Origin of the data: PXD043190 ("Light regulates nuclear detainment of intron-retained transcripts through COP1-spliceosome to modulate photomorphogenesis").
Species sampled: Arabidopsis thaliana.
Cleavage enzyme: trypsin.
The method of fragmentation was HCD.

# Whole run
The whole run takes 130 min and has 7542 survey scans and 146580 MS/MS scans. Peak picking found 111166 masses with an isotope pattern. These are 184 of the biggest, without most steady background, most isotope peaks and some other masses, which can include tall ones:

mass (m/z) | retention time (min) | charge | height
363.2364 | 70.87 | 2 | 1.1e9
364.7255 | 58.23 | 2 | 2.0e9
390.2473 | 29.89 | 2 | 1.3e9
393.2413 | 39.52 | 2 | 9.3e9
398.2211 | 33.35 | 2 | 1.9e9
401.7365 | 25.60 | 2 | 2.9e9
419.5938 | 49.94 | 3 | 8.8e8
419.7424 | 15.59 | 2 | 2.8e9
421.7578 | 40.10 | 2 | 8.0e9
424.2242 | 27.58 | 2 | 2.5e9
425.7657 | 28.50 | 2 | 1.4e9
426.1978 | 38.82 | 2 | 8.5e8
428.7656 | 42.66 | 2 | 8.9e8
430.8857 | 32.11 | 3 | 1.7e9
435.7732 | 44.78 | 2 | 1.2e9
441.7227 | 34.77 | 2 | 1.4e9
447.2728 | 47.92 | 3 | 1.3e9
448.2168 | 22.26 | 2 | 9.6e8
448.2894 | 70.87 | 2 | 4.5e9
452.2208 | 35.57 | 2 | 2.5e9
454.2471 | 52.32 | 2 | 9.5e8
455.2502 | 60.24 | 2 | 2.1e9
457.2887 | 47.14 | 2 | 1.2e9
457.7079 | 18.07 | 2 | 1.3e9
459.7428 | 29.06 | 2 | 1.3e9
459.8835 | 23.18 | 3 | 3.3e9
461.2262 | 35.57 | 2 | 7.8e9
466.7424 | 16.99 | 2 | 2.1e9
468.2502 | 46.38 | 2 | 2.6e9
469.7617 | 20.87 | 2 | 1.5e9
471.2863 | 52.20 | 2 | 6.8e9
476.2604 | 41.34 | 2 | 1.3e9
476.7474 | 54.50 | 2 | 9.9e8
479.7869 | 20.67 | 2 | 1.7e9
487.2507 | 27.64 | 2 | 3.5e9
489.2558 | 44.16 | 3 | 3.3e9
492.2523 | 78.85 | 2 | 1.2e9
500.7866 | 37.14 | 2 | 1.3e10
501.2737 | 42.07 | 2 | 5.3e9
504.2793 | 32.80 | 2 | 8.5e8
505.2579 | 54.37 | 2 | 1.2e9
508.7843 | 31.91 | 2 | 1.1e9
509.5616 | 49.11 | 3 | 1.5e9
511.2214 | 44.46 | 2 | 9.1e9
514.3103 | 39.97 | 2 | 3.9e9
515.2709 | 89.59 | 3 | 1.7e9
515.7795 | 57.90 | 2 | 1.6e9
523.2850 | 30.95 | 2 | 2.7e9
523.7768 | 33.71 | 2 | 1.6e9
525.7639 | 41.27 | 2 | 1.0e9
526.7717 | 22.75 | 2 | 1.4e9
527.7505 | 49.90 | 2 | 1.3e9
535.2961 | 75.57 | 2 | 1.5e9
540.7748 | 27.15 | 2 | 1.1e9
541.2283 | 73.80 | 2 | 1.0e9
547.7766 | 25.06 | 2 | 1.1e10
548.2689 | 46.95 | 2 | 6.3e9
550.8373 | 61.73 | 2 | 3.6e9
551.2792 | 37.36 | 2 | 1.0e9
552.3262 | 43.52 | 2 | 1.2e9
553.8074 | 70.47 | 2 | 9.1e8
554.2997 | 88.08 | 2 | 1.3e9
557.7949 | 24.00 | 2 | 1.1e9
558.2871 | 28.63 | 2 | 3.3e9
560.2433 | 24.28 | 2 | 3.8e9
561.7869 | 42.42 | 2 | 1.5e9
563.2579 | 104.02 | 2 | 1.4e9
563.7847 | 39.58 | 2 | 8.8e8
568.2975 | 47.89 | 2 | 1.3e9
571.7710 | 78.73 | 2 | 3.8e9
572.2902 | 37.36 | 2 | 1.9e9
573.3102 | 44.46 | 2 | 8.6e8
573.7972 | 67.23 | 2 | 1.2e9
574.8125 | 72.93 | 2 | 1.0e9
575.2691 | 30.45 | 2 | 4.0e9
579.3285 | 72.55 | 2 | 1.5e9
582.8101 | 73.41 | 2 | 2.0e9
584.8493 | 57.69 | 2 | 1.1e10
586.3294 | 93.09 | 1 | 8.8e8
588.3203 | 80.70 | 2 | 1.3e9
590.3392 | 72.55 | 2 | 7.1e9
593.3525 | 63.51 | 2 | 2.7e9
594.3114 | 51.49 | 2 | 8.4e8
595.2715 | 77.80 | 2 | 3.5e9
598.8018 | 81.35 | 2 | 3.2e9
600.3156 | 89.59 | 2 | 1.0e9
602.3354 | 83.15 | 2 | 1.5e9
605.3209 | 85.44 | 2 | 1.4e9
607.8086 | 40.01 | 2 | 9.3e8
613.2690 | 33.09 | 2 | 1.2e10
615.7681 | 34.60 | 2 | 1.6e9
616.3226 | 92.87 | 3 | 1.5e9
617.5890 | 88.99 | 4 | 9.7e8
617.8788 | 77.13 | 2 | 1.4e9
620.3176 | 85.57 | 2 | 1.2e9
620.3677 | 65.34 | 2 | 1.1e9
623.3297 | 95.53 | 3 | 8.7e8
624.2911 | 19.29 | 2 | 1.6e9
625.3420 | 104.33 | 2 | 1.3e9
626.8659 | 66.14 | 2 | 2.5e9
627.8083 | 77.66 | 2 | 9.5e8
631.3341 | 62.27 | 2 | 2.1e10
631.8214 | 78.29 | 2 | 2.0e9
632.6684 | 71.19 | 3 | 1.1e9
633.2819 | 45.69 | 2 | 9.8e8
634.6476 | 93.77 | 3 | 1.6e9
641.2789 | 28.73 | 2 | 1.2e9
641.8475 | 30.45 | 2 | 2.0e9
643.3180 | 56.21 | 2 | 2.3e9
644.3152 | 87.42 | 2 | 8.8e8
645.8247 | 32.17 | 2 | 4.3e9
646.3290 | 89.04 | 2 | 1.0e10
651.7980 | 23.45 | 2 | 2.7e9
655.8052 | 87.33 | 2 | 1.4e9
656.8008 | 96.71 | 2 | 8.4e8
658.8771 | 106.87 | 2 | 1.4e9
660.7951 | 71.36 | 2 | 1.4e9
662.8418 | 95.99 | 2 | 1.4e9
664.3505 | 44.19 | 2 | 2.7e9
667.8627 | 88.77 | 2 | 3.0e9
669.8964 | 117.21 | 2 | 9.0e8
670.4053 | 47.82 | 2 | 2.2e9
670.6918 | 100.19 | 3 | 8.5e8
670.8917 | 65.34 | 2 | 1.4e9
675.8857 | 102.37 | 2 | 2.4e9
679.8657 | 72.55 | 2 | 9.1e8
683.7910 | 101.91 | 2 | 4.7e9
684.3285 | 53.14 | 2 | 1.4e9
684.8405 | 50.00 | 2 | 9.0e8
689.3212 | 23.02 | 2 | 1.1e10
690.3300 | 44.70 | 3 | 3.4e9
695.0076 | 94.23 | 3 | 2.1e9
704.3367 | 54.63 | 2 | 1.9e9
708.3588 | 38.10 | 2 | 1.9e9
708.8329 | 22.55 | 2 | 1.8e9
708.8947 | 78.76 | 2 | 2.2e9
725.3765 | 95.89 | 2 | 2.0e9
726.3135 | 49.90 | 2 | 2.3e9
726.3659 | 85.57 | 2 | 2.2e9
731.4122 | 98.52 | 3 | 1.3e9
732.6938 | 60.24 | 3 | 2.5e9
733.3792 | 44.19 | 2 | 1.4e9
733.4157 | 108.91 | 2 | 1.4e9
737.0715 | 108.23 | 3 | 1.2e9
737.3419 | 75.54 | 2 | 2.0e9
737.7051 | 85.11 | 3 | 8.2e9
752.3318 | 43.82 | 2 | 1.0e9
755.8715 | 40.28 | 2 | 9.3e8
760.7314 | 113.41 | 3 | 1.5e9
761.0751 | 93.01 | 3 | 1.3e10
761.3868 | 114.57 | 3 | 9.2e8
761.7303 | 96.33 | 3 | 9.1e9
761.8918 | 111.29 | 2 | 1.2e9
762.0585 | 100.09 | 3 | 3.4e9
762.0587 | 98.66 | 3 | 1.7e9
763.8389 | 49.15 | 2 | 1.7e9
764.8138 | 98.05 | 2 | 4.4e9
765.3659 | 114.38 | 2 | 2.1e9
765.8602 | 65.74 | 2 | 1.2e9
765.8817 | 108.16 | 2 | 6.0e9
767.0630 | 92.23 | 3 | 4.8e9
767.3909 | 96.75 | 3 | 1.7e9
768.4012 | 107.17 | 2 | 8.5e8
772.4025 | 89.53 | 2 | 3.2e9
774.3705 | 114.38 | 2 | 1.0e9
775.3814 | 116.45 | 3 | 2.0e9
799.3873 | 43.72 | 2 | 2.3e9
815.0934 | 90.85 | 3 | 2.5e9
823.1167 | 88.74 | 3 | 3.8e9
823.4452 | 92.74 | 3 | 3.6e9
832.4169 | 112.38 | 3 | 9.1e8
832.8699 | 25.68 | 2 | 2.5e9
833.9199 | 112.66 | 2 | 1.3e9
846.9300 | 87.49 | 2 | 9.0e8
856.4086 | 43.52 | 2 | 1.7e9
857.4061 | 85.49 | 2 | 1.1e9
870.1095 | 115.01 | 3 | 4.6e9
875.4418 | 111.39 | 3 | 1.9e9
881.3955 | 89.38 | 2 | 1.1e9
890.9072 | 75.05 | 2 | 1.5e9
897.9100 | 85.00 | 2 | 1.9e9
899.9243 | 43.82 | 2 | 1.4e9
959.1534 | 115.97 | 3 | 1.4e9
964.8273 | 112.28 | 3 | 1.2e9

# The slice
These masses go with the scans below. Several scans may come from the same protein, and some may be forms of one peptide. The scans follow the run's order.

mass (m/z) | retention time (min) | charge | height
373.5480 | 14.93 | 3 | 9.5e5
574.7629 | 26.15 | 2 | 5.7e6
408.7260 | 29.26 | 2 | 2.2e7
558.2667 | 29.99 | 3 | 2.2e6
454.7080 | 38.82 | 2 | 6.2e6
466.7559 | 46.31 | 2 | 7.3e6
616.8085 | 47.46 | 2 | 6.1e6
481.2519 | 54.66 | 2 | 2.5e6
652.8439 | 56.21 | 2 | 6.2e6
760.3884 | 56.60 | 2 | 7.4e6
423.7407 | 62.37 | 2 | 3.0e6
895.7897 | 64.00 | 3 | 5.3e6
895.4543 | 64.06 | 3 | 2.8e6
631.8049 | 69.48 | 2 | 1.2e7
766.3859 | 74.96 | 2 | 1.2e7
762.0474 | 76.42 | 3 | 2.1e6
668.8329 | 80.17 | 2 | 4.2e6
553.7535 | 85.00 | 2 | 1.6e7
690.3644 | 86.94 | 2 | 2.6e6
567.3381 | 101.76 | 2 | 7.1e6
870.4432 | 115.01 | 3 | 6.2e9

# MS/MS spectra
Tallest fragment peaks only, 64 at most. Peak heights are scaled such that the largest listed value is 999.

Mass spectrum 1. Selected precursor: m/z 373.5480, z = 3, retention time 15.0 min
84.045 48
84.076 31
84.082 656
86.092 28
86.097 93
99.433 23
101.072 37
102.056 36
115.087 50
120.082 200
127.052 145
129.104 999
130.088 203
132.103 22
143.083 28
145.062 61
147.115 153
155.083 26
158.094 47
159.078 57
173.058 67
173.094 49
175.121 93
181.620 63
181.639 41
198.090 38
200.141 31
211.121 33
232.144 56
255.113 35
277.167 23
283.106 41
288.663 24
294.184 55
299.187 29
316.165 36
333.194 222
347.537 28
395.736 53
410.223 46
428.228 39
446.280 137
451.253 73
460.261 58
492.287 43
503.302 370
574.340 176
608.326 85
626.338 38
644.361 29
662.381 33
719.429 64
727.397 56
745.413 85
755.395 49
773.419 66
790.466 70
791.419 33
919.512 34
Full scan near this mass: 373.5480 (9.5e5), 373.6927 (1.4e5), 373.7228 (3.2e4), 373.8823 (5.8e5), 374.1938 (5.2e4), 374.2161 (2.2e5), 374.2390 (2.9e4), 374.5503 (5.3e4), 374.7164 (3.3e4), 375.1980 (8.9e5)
Likeliest peptide: AKEAARPTFK 0.99
Source protein: Probable ATP synthase 24 kDa subunit, mitochondrial (At2g21870, Q9SJ12)
Peak labels: 147.115 is y1, 294.184 is y2, 492.287 is y4, 719.429 is y6, 790.466 is y7, 395.736 is y7^2+, 919.512 is y8, 460.261 is y8^2+, 200.141 is b2, 129.104 is y1-18, 130.088 is y1-17, 451.253 is y8-18^2+, 84.045 is immonium E-18, 84.082 is immonium K-17, 102.056 is immonium E, 120.082 is immonium F

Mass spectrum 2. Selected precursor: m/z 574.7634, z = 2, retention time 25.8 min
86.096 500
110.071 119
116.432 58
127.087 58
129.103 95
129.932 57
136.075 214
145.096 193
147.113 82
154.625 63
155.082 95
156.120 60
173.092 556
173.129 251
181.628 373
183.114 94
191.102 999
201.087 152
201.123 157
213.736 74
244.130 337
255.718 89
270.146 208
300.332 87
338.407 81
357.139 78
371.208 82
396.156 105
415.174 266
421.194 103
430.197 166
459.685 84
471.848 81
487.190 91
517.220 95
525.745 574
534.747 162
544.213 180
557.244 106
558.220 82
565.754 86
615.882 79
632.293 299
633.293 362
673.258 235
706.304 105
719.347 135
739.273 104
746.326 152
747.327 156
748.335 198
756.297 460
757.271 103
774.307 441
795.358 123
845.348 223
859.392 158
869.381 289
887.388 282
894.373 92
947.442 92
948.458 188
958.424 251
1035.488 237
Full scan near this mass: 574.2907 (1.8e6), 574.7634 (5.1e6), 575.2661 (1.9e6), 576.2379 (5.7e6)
Likeliest peptide: YNHEETIATA 0.99
Source protein: 4-hydroxy-3-methylbut-2-enyl diphosphate reductase, chloroplastic (ISPH, Q94B35)
Peak labels: 191.102 is y2, 415.174 is b3, 544.213 is b4, 673.258 is b5, 774.307 is b6, 887.388 is b7, 958.424 is b8, 173.092 is y2-18, 244.130 is y3-18, 756.297 is b6-18, 757.271 is b6-17, 869.381 is b7-18, 859.392 is a7, 565.754 is precursor-18^2+, 86.096 is immonium L/I, 110.071 is immonium H, 136.075 is immonium Y

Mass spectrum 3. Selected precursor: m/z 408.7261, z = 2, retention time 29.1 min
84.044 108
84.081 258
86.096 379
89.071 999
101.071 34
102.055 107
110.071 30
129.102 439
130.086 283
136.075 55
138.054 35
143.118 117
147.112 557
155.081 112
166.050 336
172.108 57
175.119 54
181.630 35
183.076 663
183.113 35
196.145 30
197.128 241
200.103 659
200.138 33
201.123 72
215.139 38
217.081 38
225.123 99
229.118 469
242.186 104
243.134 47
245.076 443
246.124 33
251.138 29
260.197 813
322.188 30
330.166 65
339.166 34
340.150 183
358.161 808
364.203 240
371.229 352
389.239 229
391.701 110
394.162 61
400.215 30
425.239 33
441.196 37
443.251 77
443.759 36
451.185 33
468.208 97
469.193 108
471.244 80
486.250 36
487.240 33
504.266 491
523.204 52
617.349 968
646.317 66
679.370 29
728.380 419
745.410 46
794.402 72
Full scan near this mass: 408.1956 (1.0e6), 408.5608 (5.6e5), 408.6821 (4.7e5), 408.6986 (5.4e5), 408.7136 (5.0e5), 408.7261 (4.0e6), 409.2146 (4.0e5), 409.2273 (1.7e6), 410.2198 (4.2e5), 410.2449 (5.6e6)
Likeliest peptide: AQLDELK 0.99
Source protein: Probable ATP synthase 24 kDa subunit, mitochondrial (At2g21870, Q9SJ12)
Peak labels: 147.112 is y1, 260.197 is y2, 389.239 is y3, 504.266 is y4, 617.349 is y5, 745.410 is y6, 200.103 is b2, 129.102 is y1-18, 130.086 is y1-17, 242.186 is y2-18, 371.229 is y3-18, 486.250 is y4-18, 487.240 is y4-17, 728.380 is y6-17, 364.203 is y6-18^2+, 183.076 is b2-17, 172.108 is a2, 400.215 is precursor-17^2+, 201.123 is LD-28 internal, 215.139 is EL-28 internal, 217.081 is DE-28 internal, 225.123 is EL-18 internal, 229.118 is LD internal, 243.134 is EL internal, 245.076 is DE internal, 340.150 is LDE-18 internal, 358.161 is LDE internal, 471.244 is LDEL internal, 84.044 is immonium E-18, 84.081 is immonium K-17, 86.096 is immonium L/I, 101.071 is immonium Q, 102.055 is immonium E

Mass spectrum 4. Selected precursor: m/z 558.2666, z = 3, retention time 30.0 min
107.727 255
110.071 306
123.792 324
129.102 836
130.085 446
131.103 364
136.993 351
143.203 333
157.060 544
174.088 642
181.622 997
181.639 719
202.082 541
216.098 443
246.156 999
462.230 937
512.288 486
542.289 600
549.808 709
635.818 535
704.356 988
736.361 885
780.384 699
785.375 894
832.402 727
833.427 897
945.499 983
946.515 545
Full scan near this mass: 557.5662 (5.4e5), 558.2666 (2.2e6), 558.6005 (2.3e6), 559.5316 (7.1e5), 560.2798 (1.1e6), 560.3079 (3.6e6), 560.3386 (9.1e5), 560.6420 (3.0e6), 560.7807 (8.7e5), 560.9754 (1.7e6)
Likeliest peptide: NSSNTSHLQEISEAR 0.99
Source protein: 4-hydroxy-3-methylbut-2-enyl diphosphate reductase, chloroplastic (ISPH, Q94B35)
Peak labels: 246.156 is y2, 462.230 is y4, 704.356 is y6, 945.499 is y8, 635.818 is y11^2+, 736.361 is y13^2+, 202.082 is b2, 174.088 is a2, 216.098 is NT internal, 110.071 is immonium H

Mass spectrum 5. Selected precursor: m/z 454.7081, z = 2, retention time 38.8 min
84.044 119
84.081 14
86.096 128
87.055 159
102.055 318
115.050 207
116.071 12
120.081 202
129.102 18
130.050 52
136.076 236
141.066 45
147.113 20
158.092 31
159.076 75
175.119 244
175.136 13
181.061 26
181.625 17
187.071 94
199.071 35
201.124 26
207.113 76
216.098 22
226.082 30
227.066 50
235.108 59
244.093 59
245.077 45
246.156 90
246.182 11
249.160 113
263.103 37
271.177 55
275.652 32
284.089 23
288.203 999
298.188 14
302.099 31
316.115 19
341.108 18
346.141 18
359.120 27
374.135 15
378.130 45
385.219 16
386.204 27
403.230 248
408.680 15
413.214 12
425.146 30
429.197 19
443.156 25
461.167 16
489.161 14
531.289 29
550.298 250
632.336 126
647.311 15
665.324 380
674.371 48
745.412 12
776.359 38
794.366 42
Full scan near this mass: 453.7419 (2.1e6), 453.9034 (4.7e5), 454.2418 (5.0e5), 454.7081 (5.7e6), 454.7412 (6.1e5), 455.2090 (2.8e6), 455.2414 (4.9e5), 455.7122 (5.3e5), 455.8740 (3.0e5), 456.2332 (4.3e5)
Likeliest peptide: GGEDFDIR 0.60 / ENDFDLR 0.40
The evidence is split between these peptides.
Source protein: Membrane metalloprotease ARASP, chloroplastic (ARASP, O80885), if the peptide is right
Peak labels for the leading candidate: 175.119 is y1, 288.203 is y2, 403.230 is y3, 550.298 is y4, 275.652 is y4^2+, 665.324 is y5, 794.366 is y6, 115.050 is b2, 244.093 is b3, 359.120 is b4, 158.092 is y1-17, 271.177 is y2-17, 385.219 is y3-18, 386.204 is y3-17, 647.311 is y5-18, 776.359 is y6-18, 226.082 is b3-18, 341.108 is b4-18, 87.055 is a2, 216.098 is a3, 159.076 is GE-28 internal, 187.071 is GE internal, 227.066 is ED-18 internal, 235.108 is DF-28 internal, 245.077 is ED internal, 263.103 is DF internal, 284.089 is GED-18 internal, 302.099 is GED internal, 378.130 is DFD internal, 84.044 is immonium E-18, 86.096 is immonium L/I, 102.055 is immonium E, 120.081 is immonium F

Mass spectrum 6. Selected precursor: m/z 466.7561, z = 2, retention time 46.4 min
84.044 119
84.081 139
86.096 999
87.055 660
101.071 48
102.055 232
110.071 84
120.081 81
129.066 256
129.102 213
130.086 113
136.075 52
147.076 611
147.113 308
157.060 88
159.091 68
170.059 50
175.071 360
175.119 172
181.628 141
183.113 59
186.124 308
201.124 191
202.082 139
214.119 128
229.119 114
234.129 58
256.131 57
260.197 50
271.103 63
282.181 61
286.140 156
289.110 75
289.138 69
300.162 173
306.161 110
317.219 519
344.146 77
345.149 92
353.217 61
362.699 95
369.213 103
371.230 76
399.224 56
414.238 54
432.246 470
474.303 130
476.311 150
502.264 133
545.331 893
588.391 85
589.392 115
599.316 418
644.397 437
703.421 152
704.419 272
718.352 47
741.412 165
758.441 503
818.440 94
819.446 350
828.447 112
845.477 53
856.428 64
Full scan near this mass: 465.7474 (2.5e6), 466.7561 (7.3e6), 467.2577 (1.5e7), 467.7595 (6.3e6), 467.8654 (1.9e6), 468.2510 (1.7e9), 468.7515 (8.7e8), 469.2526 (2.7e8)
Likeliest peptide: SSNVLDGLK 0.99
Source protein: Membrane metalloprotease ARASP, chloroplastic (ARASP, O80885)
Peak labels: 147.113 is y1, 260.197 is y2, 317.219 is y3, 432.246 is y4, 545.331 is y5, 644.397 is y6, 758.441 is y7, 845.477 is y8, 175.071 is b2, 129.102 is y1-18, 130.086 is y1-17, 414.238 is y4-18, 741.412 is y7-17, 828.447 is y8-17, 157.060 is b2-18, 271.103 is b3-18, 147.076 is a2, 186.124 is NV-28 internal, 201.124 is LD-28 internal, 202.082 is SN internal, 214.119 is NV internal, 229.119 is LD internal, 286.140 is LDG internal, 399.224 is LDGL internal, 84.081 is immonium K-17, 86.096 is immonium L/I, 87.055 is immonium N

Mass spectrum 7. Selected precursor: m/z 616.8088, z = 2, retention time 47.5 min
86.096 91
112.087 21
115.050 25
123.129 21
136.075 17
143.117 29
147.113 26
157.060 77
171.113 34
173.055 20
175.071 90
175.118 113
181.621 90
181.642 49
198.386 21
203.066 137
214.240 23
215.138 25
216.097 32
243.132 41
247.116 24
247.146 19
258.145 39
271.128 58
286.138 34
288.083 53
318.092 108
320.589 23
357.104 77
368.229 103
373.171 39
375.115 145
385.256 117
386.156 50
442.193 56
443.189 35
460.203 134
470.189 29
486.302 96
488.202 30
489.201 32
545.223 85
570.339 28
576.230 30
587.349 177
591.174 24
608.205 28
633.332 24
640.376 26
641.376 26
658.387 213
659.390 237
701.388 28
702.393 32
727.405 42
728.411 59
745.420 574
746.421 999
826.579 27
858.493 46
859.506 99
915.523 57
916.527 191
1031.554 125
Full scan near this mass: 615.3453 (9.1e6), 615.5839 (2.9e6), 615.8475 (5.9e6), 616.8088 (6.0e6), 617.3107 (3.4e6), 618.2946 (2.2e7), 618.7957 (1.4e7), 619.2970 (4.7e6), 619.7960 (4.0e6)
Likeliest peptide: SDDGLSATTPLR 0.99
Source protein: Conserved oligomeric Golgi complex subunit 1 (COG1, Q9FFF3)
Peak labels: 175.118 is y1, 385.256 is y3, 486.302 is y4, 587.349 is y5, 658.387 is y6, 745.420 is y7, 915.523 is y9, 203.066 is b2, 318.092 is b3, 375.115 is b4, 488.202 is b5, 368.229 is y3-17, 640.376 is y6-18, 727.405 is y7-18, 357.104 is b4-18, 470.189 is b5-18, 175.071 is a2, 460.203 is a5, 143.117 is GL-28 internal, 171.113 is GL internal, 173.055 is DG internal, 258.145 is GLS internal, 286.138 is DGL internal, 288.083 is DDG internal, 373.171 is DGLS internal, 86.096 is immonium L/I, 112.087 is immonium R-17

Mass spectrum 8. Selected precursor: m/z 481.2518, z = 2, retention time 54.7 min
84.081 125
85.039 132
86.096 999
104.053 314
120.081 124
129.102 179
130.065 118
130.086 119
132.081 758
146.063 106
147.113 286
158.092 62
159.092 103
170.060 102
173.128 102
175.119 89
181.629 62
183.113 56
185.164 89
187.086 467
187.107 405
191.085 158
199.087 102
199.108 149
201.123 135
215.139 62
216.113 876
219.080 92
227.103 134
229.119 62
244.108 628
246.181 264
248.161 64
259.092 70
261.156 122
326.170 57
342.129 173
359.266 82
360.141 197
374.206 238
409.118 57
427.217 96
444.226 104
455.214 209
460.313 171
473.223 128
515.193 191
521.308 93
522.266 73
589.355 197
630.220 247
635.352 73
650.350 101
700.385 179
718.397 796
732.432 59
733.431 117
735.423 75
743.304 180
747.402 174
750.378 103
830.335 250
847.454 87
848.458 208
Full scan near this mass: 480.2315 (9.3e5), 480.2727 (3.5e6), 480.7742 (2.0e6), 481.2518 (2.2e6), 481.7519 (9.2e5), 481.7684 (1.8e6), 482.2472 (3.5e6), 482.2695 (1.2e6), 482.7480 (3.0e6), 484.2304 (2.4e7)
Likeliest peptide: GWEETIVK 0.99
Source protein: Conserved oligomeric Golgi complex subunit 1 (COG1, Q9FFF3)
Peak labels: 147.113 is y1, 246.181 is y2, 359.266 is y3, 460.313 is y4, 589.355 is y5, 718.397 is y6, 244.108 is b2, 129.102 is y1-18, 130.086 is y1-17, 700.385 is y6-18, 444.226 is y7-17^2+, 216.113 is a2, 342.129 is EET-18 internal, 360.141 is EET internal, 473.223 is EETI internal, 84.081 is immonium K-17, 86.096 is immonium L/I, 159.092 is immonium W

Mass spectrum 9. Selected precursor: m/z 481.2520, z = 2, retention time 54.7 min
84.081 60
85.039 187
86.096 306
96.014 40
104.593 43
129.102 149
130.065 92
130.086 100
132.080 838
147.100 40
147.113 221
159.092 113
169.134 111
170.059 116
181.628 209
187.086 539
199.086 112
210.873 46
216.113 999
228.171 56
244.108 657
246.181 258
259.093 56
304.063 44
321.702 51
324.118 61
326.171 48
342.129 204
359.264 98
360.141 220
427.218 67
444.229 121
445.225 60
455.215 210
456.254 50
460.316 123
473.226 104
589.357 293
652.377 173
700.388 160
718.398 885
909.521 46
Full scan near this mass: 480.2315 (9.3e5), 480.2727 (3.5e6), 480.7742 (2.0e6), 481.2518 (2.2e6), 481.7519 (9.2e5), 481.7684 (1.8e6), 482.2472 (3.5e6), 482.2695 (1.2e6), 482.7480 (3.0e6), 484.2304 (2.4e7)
Same precursor as scan 8 and at about the same time. Shared peaks include that scan's b2, y1, y2, y3, y4, y5 and y6.
Likeliest peptide: GWEETIVK 0.99
Source protein: Conserved oligomeric Golgi complex subunit 1 (COG1, Q9FFF3)
Peak labels: 147.113 is y1, 246.181 is y2, 359.264 is y3, 460.316 is y4, 589.357 is y5, 718.398 is y6, 244.108 is b2, 129.102 is y1-18, 130.086 is y1-17, 228.171 is y2-18, 700.388 is y6-18, 444.229 is y7-17^2+, 216.113 is a2, 259.093 is EE internal, 342.129 is EET-18 internal, 360.141 is EET internal, 473.226 is EETI internal, 84.081 is immonium K-17, 86.096 is immonium L/I, 159.092 is immonium W

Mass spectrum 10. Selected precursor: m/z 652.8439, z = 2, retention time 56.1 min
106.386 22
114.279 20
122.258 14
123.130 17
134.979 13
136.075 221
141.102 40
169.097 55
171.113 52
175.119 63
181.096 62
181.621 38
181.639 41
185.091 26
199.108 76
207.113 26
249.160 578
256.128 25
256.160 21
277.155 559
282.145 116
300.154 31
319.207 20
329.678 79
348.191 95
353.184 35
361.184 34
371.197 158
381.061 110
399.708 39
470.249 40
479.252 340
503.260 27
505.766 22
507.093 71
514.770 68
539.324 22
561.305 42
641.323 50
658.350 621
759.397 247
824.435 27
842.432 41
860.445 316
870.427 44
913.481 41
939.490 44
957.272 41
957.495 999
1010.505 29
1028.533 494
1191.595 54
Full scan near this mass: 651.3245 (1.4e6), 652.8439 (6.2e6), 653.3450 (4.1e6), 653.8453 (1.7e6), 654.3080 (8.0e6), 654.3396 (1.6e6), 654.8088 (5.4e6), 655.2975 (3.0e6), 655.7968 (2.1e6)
Likeliest peptide: IYAPTTPSIGER 0.99
Source protein: Protein ECERIFERUM 26 (CER26, Q9SVM9)
Peak labels: 175.119 is y1, 361.184 is y3, 658.350 is y6, 329.678 is y6^2+, 759.397 is y7, 860.445 is y8, 957.495 is y9, 479.252 is y9^2+, 1028.533 is y10, 514.770 is y10^2+, 1191.595 is y11, 277.155 is b2, 348.191 is b3, 641.323 is y6-17, 371.197 is y7-18^2+, 842.432 is y8-18, 939.490 is y9-18, 470.249 is y9-18^2+, 505.766 is y10-18^2+, 249.160 is a2, 141.102 is AP-28 internal, 169.097 is AP internal, 171.113 is IG internal, 181.096 is PT-18 internal, 185.091 is PS internal, 199.108 is PT internal, 282.145 is PTT-18 internal, 300.154 is PTT internal, 136.075 is immonium Y

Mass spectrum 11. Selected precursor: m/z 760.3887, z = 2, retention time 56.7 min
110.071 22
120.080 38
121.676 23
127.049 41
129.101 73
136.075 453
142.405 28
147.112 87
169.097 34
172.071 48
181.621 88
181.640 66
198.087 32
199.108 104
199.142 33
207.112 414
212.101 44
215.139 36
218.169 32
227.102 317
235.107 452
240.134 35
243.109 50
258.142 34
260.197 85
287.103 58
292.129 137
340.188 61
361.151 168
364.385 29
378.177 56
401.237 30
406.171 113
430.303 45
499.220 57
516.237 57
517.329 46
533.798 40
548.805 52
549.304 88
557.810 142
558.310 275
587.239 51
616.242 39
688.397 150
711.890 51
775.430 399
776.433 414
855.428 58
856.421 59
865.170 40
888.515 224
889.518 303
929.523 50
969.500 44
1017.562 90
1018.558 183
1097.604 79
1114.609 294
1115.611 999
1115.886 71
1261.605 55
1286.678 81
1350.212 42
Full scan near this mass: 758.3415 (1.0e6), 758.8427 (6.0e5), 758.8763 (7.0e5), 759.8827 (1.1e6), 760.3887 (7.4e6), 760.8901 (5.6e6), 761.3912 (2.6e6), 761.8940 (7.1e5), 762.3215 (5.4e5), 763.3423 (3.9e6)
Likeliest peptide: YAGNPEISGNSGILK 0.99
Source protein: CLIP-associated protein (CLASP, Q8RWY6)
Peak labels: 147.112 is y1, 260.197 is y2, 430.303 is y4, 517.329 is y5, 688.397 is y7, 775.430 is y8, 888.515 is y9, 1017.562 is y10, 1114.609 is y11, 557.810 is y11^2+, 235.107 is b2, 292.129 is b3, 406.171 is b4, 129.101 is y1-18, 548.805 is y11-18^2+, 549.304 is y11-17^2+, 207.112 is a2, 378.177 is a4, 172.071 is GN internal, 199.108 is PE-28 internal, 212.101 is NP internal, 227.102 is PE internal, 243.109 is AGN internal, 340.188 is PEI internal, 136.075 is immonium Y

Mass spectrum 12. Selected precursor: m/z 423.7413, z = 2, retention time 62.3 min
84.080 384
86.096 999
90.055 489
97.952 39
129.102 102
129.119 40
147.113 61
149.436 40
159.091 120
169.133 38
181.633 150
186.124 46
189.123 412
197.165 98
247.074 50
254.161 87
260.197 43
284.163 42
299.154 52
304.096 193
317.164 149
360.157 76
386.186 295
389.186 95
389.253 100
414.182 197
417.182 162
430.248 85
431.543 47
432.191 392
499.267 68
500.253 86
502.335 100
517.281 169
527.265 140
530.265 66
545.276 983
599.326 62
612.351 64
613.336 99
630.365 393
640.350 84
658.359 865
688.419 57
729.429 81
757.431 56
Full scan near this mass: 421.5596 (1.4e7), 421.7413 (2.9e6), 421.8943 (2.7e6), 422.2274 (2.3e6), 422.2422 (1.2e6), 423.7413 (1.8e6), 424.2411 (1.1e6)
Likeliest peptide: KGMDLLVA 0.99
Source protein: Probable ATP synthase 24 kDa subunit, mitochondrial (At2g21870, Q9SJ12)
Peak labels: 90.055 is y1, 189.123 is y2, 186.124 is b2, 317.164 is b3, 432.191 is b4, 545.276 is b5, 658.359 is b6, 757.431 is b7, 299.154 is b3-18, 414.182 is b4-18, 527.265 is b5-18, 640.350 is b6-18, 517.281 is a5, 630.365 is a6, 729.429 is a7, 247.074 is MD internal, 304.096 is GMD internal, 360.157 is MDL internal, 417.182 is GMDL internal, 84.080 is immonium K-17, 86.096 is immonium L/I

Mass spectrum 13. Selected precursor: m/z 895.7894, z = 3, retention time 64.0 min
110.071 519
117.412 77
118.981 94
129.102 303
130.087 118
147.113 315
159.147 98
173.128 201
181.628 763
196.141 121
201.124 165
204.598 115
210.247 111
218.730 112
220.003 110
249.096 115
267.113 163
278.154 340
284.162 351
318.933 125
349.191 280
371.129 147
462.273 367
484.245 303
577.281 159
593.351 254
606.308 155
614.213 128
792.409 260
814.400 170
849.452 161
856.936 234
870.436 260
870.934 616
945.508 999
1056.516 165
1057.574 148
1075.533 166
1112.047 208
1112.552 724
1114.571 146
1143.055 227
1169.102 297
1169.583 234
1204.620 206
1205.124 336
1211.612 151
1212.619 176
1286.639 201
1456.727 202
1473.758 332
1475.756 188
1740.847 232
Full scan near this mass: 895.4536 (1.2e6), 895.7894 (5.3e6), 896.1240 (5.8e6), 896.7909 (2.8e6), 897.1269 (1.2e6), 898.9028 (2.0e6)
Likeliest peptide: LSTVGATRPTETGTTHEPTGLDLAMK at M+1 0.90
Source protein: Protein ECERIFERUM 26 (CER26, Q9SVM9)
Peak labels: 147.113 is y1, 278.154 is y2, 349.191 is y3, 462.273 is y4, 945.508 is y9, 1211.612 is y11, 606.308 is y11^2+, 201.124 is b2, 1473.758 is b15, 870.436 is b17^2+, 1112.047 is b22^2+, 129.102 is y1-18, 130.087 is y1-17, 284.162 is b3-18, 1456.727 is b15-17, 173.128 is a2, 110.071 is immonium H, 870.934 is b17^2+ isotope, 1112.552 is b22^2+ isotope, 1212.619 is y11 isotope

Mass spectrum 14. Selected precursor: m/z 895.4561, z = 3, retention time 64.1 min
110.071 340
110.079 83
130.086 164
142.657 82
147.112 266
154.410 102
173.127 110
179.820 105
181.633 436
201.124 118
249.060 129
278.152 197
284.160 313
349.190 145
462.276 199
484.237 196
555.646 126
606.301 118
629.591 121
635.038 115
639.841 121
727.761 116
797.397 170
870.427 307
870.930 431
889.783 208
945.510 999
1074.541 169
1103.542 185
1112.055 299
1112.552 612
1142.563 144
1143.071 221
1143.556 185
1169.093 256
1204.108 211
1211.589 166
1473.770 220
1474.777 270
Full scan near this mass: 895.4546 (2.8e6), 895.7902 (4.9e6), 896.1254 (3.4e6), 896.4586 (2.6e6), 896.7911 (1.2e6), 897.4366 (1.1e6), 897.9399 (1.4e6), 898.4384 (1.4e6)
Likeliest peptide: LSTVGATRPTETGTTHEPTGLDLAMK 0.90
Source protein: Protein ECERIFERUM 26 (CER26, Q9SVM9)
Peak labels: 147.112 is y1, 278.152 is y2, 349.190 is y3, 462.276 is y4, 945.510 is y9, 1074.541 is y10, 1211.589 is y11, 606.301 is y11^2+, 1142.563 is y22^2+, 201.124 is b2, 1473.770 is b15, 870.427 is b17^2+, 1112.055 is b22^2+, 1204.108 is b24^2+, 130.086 is y1-17, 284.160 is b3-18, 797.397 is b16-17^2+, 1103.542 is b22-17^2+, 173.127 is a2, 889.783 is precursor-17^3+, 484.237 is PTGLD internal, 110.071 is immonium H, 870.930 is b17^2+ isotope, 1112.552 is b22^2+ isotope, 1143.071 is y22^2+ isotope, 1474.777 is b15 isotope

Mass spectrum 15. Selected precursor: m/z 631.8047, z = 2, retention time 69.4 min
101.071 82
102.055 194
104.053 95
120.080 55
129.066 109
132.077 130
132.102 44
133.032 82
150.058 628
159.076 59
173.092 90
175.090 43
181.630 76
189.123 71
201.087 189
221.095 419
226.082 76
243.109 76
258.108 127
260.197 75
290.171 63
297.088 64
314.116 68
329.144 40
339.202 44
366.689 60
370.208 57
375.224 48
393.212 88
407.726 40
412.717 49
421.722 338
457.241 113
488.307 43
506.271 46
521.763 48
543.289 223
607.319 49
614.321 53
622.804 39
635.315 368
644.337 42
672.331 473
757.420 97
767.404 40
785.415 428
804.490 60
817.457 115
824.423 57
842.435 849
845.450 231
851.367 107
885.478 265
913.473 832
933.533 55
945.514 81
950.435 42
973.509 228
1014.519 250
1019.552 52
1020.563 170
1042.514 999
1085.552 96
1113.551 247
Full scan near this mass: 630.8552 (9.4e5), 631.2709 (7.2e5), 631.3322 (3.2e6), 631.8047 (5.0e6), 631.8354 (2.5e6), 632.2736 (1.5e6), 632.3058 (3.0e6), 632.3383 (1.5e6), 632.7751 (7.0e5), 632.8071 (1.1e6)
Likeliest peptide: RGLTDELGAEAM 0.99
Source protein: Probable ATP synthase 24 kDa subunit, mitochondrial (At2g21870, Q9SJ12)
Peak labels: 150.058 is y1, 221.095 is y2, 543.289 is b5, 672.331 is b6, 785.415 is b7, 393.212 is b7^2+, 842.435 is b8, 421.722 is b8^2+, 913.473 is b9, 457.241 is b9^2+, 1042.514 is b10, 521.763 is b10^2+, 1113.551 is b11, 767.404 is b7-18, 824.423 is b8-18, 412.717 is b8-18^2+, 644.337 is a6, 757.420 is a7, 885.478 is a9, 1014.519 is a10, 1085.552 is a11, 622.804 is precursor-18^2+, 101.071 is GA-28 internal, 129.066 is GA internal, 173.092 is AE-28 internal, 201.087 is AE internal, 258.108 is GAE internal, 329.144 is GAEA internal, 102.055 is immonium E, 104.053 is immonium M

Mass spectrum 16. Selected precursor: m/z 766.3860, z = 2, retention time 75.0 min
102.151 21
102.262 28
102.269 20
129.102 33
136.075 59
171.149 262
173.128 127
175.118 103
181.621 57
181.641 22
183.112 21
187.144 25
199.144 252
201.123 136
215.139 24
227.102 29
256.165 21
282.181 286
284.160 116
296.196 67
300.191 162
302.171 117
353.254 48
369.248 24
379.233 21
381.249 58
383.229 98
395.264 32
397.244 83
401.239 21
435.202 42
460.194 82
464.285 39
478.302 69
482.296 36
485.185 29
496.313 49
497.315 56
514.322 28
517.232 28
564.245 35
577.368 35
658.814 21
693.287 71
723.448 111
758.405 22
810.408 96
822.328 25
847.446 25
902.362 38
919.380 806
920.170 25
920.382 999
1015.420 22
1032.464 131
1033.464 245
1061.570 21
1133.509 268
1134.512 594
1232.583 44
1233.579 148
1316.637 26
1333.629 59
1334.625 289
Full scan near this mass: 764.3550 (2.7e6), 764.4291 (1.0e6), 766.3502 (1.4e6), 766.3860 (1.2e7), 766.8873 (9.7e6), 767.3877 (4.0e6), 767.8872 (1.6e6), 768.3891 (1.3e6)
Likeliest peptide: VVTVTLPEEEMER 0.99
Source protein: Protein ECERIFERUM 26 (CER26, Q9SVM9)
Peak labels: 175.118 is y1, 435.202 is y3, 564.245 is y4, 693.287 is y5, 822.328 is y6, 919.380 is y7, 460.194 is y7^2+, 1032.464 is y8, 1133.509 is y9, 1232.583 is y10, 1333.629 is y11, 199.144 is b2, 300.191 is b3, 902.362 is y7-17, 282.181 is b3-18, 381.249 is b4-18, 482.296 is b5-18, 171.149 is a2, 173.128 is VT-28 internal, 183.112 is VT-18 internal, 187.144 is TL-28 internal, 201.123 is VT internal, 215.139 is TL internal, 227.102 is PE internal, 284.160 is TVT-18 internal, 302.171 is TVT internal, 401.239 is VTVT internal, 485.185 is PEEE internal

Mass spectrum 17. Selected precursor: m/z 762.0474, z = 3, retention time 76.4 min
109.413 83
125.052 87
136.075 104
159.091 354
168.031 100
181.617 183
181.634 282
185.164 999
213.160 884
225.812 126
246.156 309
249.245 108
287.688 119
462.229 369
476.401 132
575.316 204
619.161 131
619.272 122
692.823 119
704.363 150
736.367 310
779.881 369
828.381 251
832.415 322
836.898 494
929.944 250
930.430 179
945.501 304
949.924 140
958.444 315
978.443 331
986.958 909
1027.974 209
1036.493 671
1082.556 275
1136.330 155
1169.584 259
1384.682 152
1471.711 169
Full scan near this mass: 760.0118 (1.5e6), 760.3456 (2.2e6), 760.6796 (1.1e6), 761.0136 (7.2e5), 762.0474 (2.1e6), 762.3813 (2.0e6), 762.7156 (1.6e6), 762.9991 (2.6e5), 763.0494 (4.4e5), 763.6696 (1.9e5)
Relative to scan 4, this peptide measures about 611.34 Da heavier. The peaks in common include that scan's y2, y4, y6, y8 and y13^2+.
Likeliest peptide: LVVGGWNSSNTSHLQEISEAR 0.99
Source protein: 4-hydroxy-3-methylbut-2-enyl diphosphate reductase, chloroplastic (ISPH, Q94B35)
Peak labels: 246.156 is y2, 462.229 is y4, 575.316 is y5, 704.363 is y6, 832.415 is y7, 945.501 is y8, 1082.556 is y9, 1169.584 is y10, 1384.682 is y12, 1471.711 is y13, 736.367 is y13^2+, 779.881 is y14^2+, 836.898 is y15^2+, 929.944 is y16^2+, 958.444 is y17^2+, 986.958 is y18^2+, 1036.493 is y19^2+, 213.160 is b2, 828.381 is y15-17^2+, 949.924 is y17-17^2+, 978.443 is y18-17^2+, 1027.974 is y19-17^2+, 185.164 is a2, 159.091 is immonium W

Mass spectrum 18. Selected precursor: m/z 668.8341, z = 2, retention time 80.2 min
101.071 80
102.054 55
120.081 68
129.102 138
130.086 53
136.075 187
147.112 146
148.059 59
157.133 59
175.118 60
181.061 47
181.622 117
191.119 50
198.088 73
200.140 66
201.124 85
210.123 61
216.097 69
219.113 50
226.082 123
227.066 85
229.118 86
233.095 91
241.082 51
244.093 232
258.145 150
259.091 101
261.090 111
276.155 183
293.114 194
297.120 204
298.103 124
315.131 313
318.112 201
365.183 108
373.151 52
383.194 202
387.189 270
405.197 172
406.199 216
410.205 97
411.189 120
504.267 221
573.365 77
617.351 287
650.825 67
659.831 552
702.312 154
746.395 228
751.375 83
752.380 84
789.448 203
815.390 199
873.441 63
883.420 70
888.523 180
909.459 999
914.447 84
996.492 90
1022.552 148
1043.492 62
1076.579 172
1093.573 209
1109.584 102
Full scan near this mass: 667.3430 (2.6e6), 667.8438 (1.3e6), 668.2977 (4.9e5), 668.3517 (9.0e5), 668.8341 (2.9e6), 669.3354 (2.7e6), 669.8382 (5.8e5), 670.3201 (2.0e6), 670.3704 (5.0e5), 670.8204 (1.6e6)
Likeliest peptide: QDAIYELVEEK 0.99
Source protein: 4-hydroxy-3-methylbut-2-enyl diphosphate reductase, chloroplastic (ISPH, Q94B35)
Peak labels: 147.112 is y1, 276.155 is y2, 405.197 is y3, 504.267 is y4, 617.351 is y5, 746.395 is y6, 909.459 is y7, 1022.552 is y8, 1093.573 is y9, 244.093 is b2, 315.131 is b3, 129.102 is y1-18, 130.086 is y1-17, 258.145 is y2-18, 387.189 is y3-18, 365.183 is y6-17^2+, 226.082 is b2-18, 227.066 is b2-17, 297.120 is b3-18, 298.103 is b3-17, 410.205 is b4-18, 411.189 is b4-17, 702.312 is b6-18, 815.390 is b7-18, 101.071 is a1, 216.097 is a2, 659.831 is precursor-18^2+, 201.124 is VE-28 internal, 229.118 is VE internal, 241.082 is EE-18 internal, 259.091 is EE internal, 293.114 is YE internal, 406.199 is IYE internal, 102.054 is immonium E, 136.075 is immonium Y

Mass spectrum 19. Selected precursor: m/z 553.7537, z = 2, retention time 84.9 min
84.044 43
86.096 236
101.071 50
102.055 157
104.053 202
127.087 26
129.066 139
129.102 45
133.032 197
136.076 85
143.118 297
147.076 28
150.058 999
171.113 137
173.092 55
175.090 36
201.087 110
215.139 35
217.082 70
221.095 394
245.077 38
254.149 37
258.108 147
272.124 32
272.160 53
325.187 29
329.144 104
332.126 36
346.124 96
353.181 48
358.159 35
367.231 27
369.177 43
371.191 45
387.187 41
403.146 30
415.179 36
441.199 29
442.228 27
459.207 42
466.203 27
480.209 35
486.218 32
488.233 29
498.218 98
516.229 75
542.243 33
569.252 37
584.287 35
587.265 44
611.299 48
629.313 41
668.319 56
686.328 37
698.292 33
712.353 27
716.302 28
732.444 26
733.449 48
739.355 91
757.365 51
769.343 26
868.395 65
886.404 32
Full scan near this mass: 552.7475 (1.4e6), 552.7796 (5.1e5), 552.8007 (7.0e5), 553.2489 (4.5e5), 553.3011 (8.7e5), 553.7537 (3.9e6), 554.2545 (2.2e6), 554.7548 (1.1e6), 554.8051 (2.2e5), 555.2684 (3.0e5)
Compared with scan 15, the neutral mass is about 156.10 Da lighter. The peaks in common include that scan's y1 and y2. Shifted by that mass: scan 15's b5 to 387.187 (b4 here), b6 to 516.229 (b5 here), b7 to 629.313 (b6 here), b8 to 686.328 (b7 here), b9 to 757.365 (b8 here).
Likeliest peptide: GLTDELGAEAM 0.99
Source protein: Probable ATP synthase 24 kDa subunit, mitochondrial (At2g21870, Q9SJ12)
Peak labels: 150.058 is y1, 221.095 is y2, 171.113 is b2, 272.160 is b3, 387.187 is b4, 516.229 is b5, 629.313 is b6, 686.328 is b7, 757.365 is b8, 332.126 is y3-18, 254.149 is b3-18, 369.177 is b4-18, 498.218 is b5-18, 611.299 is b6-18, 668.319 is b7-18, 739.355 is b8-18, 868.395 is b9-18, 143.118 is a2, 488.233 is a5, 101.071 is GA-28 internal, 129.066 is GA internal, 173.092 is AE-28 internal, 201.087 is AE internal, 215.139 is LT internal, 217.082 is TD internal, 245.077 is DE internal, 258.108 is GAE internal, 272.124 is AEA internal, 329.144 is GAEA internal, 346.124 is TDE internal, 358.159 is DEL internal, 371.191 is ELGA internal, 415.179 is DELG internal, 459.207 is LTDE internal, 84.044 is immonium E-18, 86.096 is immonium L/I, 102.055 is immonium E, 104.053 is immonium M

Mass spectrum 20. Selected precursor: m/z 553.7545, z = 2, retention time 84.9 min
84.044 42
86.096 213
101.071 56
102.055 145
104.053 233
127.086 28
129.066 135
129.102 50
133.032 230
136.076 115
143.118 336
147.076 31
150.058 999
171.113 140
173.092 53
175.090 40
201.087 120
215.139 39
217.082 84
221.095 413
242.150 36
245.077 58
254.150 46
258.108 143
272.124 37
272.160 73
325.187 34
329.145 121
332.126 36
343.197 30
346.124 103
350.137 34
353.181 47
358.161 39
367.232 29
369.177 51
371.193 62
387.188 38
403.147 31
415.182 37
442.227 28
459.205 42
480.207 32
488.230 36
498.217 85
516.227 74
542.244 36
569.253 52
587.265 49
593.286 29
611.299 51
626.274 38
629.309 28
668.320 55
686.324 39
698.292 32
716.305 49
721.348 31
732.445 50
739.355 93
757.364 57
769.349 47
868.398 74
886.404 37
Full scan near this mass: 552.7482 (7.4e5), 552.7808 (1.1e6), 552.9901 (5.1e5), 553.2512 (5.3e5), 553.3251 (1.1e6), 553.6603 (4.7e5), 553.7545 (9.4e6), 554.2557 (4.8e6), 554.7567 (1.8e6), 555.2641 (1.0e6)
The same precursor as scan 19 and at about the same time. Recurring here: scan 19's b3, b4, b5, b6, b7, b8, y1 and y2.
Likeliest peptide: GLTDELGAEAM 0.99
Source protein: Probable ATP synthase 24 kDa subunit, mitochondrial (At2g21870, Q9SJ12)
Peak labels: 150.058 is y1, 221.095 is y2, 350.137 is y3, 171.113 is b2, 272.160 is b3, 387.188 is b4, 516.227 is b5, 629.309 is b6, 686.324 is b7, 757.364 is b8, 886.404 is b9, 332.126 is y3-18, 254.150 is b3-18, 369.177 is b4-18, 498.217 is b5-18, 611.299 is b6-18, 668.320 is b7-18, 739.355 is b8-18, 868.398 is b9-18, 143.118 is a2, 488.230 is a5, 101.071 is GA-28 internal, 129.066 is GA internal, 173.092 is AE-28 internal, 201.087 is AE internal, 215.139 is LT internal, 217.082 is TD internal, 242.150 is LGA internal, 245.077 is DE internal, 258.108 is GAE internal, 272.124 is AEA internal, 329.145 is GAEA internal, 346.124 is TDE internal, 358.161 is DEL internal, 371.193 is ELGA internal, 415.182 is DELG internal, 459.205 is LTDE internal, 84.044 is immonium E-18, 86.096 is immonium L/I, 102.055 is immonium E, 104.053 is immonium M

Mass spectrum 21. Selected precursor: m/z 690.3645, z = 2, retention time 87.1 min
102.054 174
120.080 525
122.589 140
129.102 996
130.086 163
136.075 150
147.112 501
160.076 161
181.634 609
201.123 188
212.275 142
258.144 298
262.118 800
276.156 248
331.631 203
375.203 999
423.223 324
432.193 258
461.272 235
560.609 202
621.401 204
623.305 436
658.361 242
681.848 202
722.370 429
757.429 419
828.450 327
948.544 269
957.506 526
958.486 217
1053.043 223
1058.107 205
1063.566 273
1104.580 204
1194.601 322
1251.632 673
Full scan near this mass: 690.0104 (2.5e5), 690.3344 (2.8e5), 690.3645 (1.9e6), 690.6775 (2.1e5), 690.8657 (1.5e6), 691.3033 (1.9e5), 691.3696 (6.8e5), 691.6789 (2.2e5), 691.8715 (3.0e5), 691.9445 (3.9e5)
Compared with scan 12, this peptide measures about 533.25 Da heavier. The peaks in common include scan 12's b4, b6 and b7. Moved by the same mass: scan 12's y1 to 623.305 (y5 here), y2 to 722.370 (y6 here).
Likeliest peptide: KGMDLLVAEFEK 0.99
Source protein: Probable ATP synthase 24 kDa subunit, mitochondrial (At2g21870, Q9SJ12)
Peak labels: 147.112 is y1, 276.156 is y2, 423.223 is y3, 623.305 is y5, 722.370 is y6, 948.544 is y8, 1063.566 is y9, 1194.601 is y10, 1251.632 is y11, 432.193 is b4, 658.361 is b6, 757.429 is b7, 957.506 is b9, 1104.580 is b10, 129.102 is y1-18, 130.086 is y1-17, 258.144 is y2-18, 681.848 is precursor-17^2+, 102.054 is immonium E, 120.080 is immonium F

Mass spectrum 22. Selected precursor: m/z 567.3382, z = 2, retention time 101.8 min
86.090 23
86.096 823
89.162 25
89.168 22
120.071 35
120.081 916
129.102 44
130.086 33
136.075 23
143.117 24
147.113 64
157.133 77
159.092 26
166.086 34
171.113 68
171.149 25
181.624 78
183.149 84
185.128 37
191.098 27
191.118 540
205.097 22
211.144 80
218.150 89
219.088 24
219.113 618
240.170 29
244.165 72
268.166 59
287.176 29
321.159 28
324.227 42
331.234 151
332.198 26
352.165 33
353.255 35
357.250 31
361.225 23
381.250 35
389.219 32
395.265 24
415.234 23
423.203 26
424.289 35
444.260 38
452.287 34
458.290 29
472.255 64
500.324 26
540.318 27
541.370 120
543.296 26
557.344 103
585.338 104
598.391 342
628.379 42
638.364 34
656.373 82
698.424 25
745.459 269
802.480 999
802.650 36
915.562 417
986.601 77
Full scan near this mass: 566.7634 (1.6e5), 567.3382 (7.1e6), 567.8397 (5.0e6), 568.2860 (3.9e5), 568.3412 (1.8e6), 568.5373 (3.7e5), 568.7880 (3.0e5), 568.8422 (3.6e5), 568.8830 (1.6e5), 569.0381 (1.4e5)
Likeliest peptide: FAIGFGPILAK 0.99
Source protein: Membrane metalloprotease ARASP, chloroplastic (ARASP, O80885) (or a close relative)
Peak labels: 147.113 is y1, 218.150 is y2, 331.234 is y3, 541.370 is y5, 598.391 is y6, 745.459 is y7, 802.480 is y8, 915.562 is y9, 458.290 is y9^2+, 986.601 is y10, 219.113 is b2, 332.198 is b3, 389.219 is b4, 129.102 is y1-18, 130.086 is y1-17, 191.118 is a2, 361.225 is a4, 143.117 is IG-28 internal, 157.133 is AI-28 internal, 171.113 is IG internal, 183.149 is PI-28 internal, 185.128 is AI internal, 205.097 is GF internal, 211.144 is PI internal, 268.166 is GPI internal, 324.227 is PIL internal, 381.250 is GPIL internal, 395.265 is PILA internal, 415.234 is FGPI internal, 86.096 is immonium L/I, 120.081 is immonium F

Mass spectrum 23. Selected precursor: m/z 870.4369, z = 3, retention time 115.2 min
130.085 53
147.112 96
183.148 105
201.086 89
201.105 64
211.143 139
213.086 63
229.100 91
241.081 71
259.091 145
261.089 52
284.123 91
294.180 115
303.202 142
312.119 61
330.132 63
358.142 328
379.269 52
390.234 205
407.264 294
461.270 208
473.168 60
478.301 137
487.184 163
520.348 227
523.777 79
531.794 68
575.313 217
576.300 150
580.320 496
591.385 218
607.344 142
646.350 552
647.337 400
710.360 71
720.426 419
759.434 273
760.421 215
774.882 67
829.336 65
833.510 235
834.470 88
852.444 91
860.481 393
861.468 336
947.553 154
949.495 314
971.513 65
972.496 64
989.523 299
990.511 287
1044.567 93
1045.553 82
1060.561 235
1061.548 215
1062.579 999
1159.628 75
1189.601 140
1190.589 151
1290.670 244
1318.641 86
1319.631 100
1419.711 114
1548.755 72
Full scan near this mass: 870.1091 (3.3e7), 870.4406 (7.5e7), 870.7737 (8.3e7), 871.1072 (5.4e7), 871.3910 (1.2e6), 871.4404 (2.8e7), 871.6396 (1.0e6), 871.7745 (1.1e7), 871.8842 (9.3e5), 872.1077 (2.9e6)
Likeliest peptide: no peptide assigned
Seems to contain ions of: IPPVLAELNDPMEEAETIANASGVK, charge 3, m/z 870.11; its peaks: 147.112 is y1, 211.143 is b2, 303.202 is y3, 390.234 is y4, 407.264 is b4, 461.270 is y5, 520.348 is b5, 575.313 is y6, 591.385 is b6, 646.350 is y7, 720.426 is b7, 759.434 is y8, 833.510 is b8, 860.481 is y9, 947.553 is b9, 989.523 is y10, 1060.561 is y11, 1062.579 is b10, 1159.628 is b11, 1189.601 is y12, 1290.670 is b12, 1318.641 is y13, 1419.711 is b13, 1548.755 is b14

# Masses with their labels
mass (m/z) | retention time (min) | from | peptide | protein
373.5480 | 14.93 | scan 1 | AKEAARPTFK | At2g21870
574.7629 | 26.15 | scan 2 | YNHEETIATA | ISPH
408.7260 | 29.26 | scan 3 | AQLDELK | At2g21870
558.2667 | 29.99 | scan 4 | NSSNTSHLQEISEAR | ISPH
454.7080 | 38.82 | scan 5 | GGEDFDIR (uncertain) | ARASP, if the peptide is right
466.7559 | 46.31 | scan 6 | SSNVLDGLK | ARASP
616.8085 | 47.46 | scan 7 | SDDGLSATTPLR | COG1
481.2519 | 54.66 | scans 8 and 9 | GWEETIVK | COG1
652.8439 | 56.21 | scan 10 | IYAPTTPSIGER | CER26
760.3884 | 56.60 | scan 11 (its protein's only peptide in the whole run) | YAGNPEISGNSGILK | CLASP (rests on one peptide)
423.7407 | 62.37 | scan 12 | KGMDLLVA | At2g21870
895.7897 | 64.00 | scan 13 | LSTVGATRPTETGTTHEPTGLDLAMK at M+1 | CER26
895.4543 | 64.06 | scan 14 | LSTVGATRPTETGTTHEPTGLDLAMK | CER26
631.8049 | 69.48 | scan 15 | RGLTDELGAEAM | At2g21870
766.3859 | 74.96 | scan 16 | VVTVTLPEEEMER | CER26
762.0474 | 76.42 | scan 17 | LVVGGWNSSNTSHLQEISEAR | ISPH
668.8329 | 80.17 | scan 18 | QDAIYELVEEK | ISPH
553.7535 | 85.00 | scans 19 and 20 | GLTDELGAEAM | At2g21870
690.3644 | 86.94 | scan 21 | KGMDLLVAEFEK | At2g21870
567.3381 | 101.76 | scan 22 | FAIGFGPILAK | ARASP (or a close relative)
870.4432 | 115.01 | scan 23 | unassigned | -

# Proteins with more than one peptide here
- Scans 1, 3, 12, 15, 19, 20 and 21: 6 peptides of Probable ATP synthase 24 kDa subunit, mitochondrial (At2g21870, Q9SJ12). These scans cover residues 33-42, 131-142, 164-175 and 201-207 of its 240 residues.
- Scans 2, 4, 17 and 18: 4 peptides of 4-hydroxy-3-methylbut-2-enyl diphosphate reductase, chloroplastic (ISPH, Q94B35). These scans cover residues 239-248, 357-367 and 372-392 of its 466 residues.
- Scans 6 and 22: 2 peptides of Membrane metalloprotease ARASP, chloroplastic (ARASP, O80885). These scans cover residues 120-130 and 326-334 of its 447 residues. 1 of the peptides could also come from a close relative. Scan 5 may belong here too.
- Scans 7, 8 and 9: 2 peptides of Conserved oligomeric Golgi complex subunit 1 (COG1, Q9FFF3). These scans cover residues 733-752 of its 1068 residues.
- Scans 10, 13, 14 and 16: 3 peptides of Protein ECERIFERUM 26 (CER26, Q9SVM9). These scans cover residues 19-44, 188-199 and 403-415 of its 428 residues.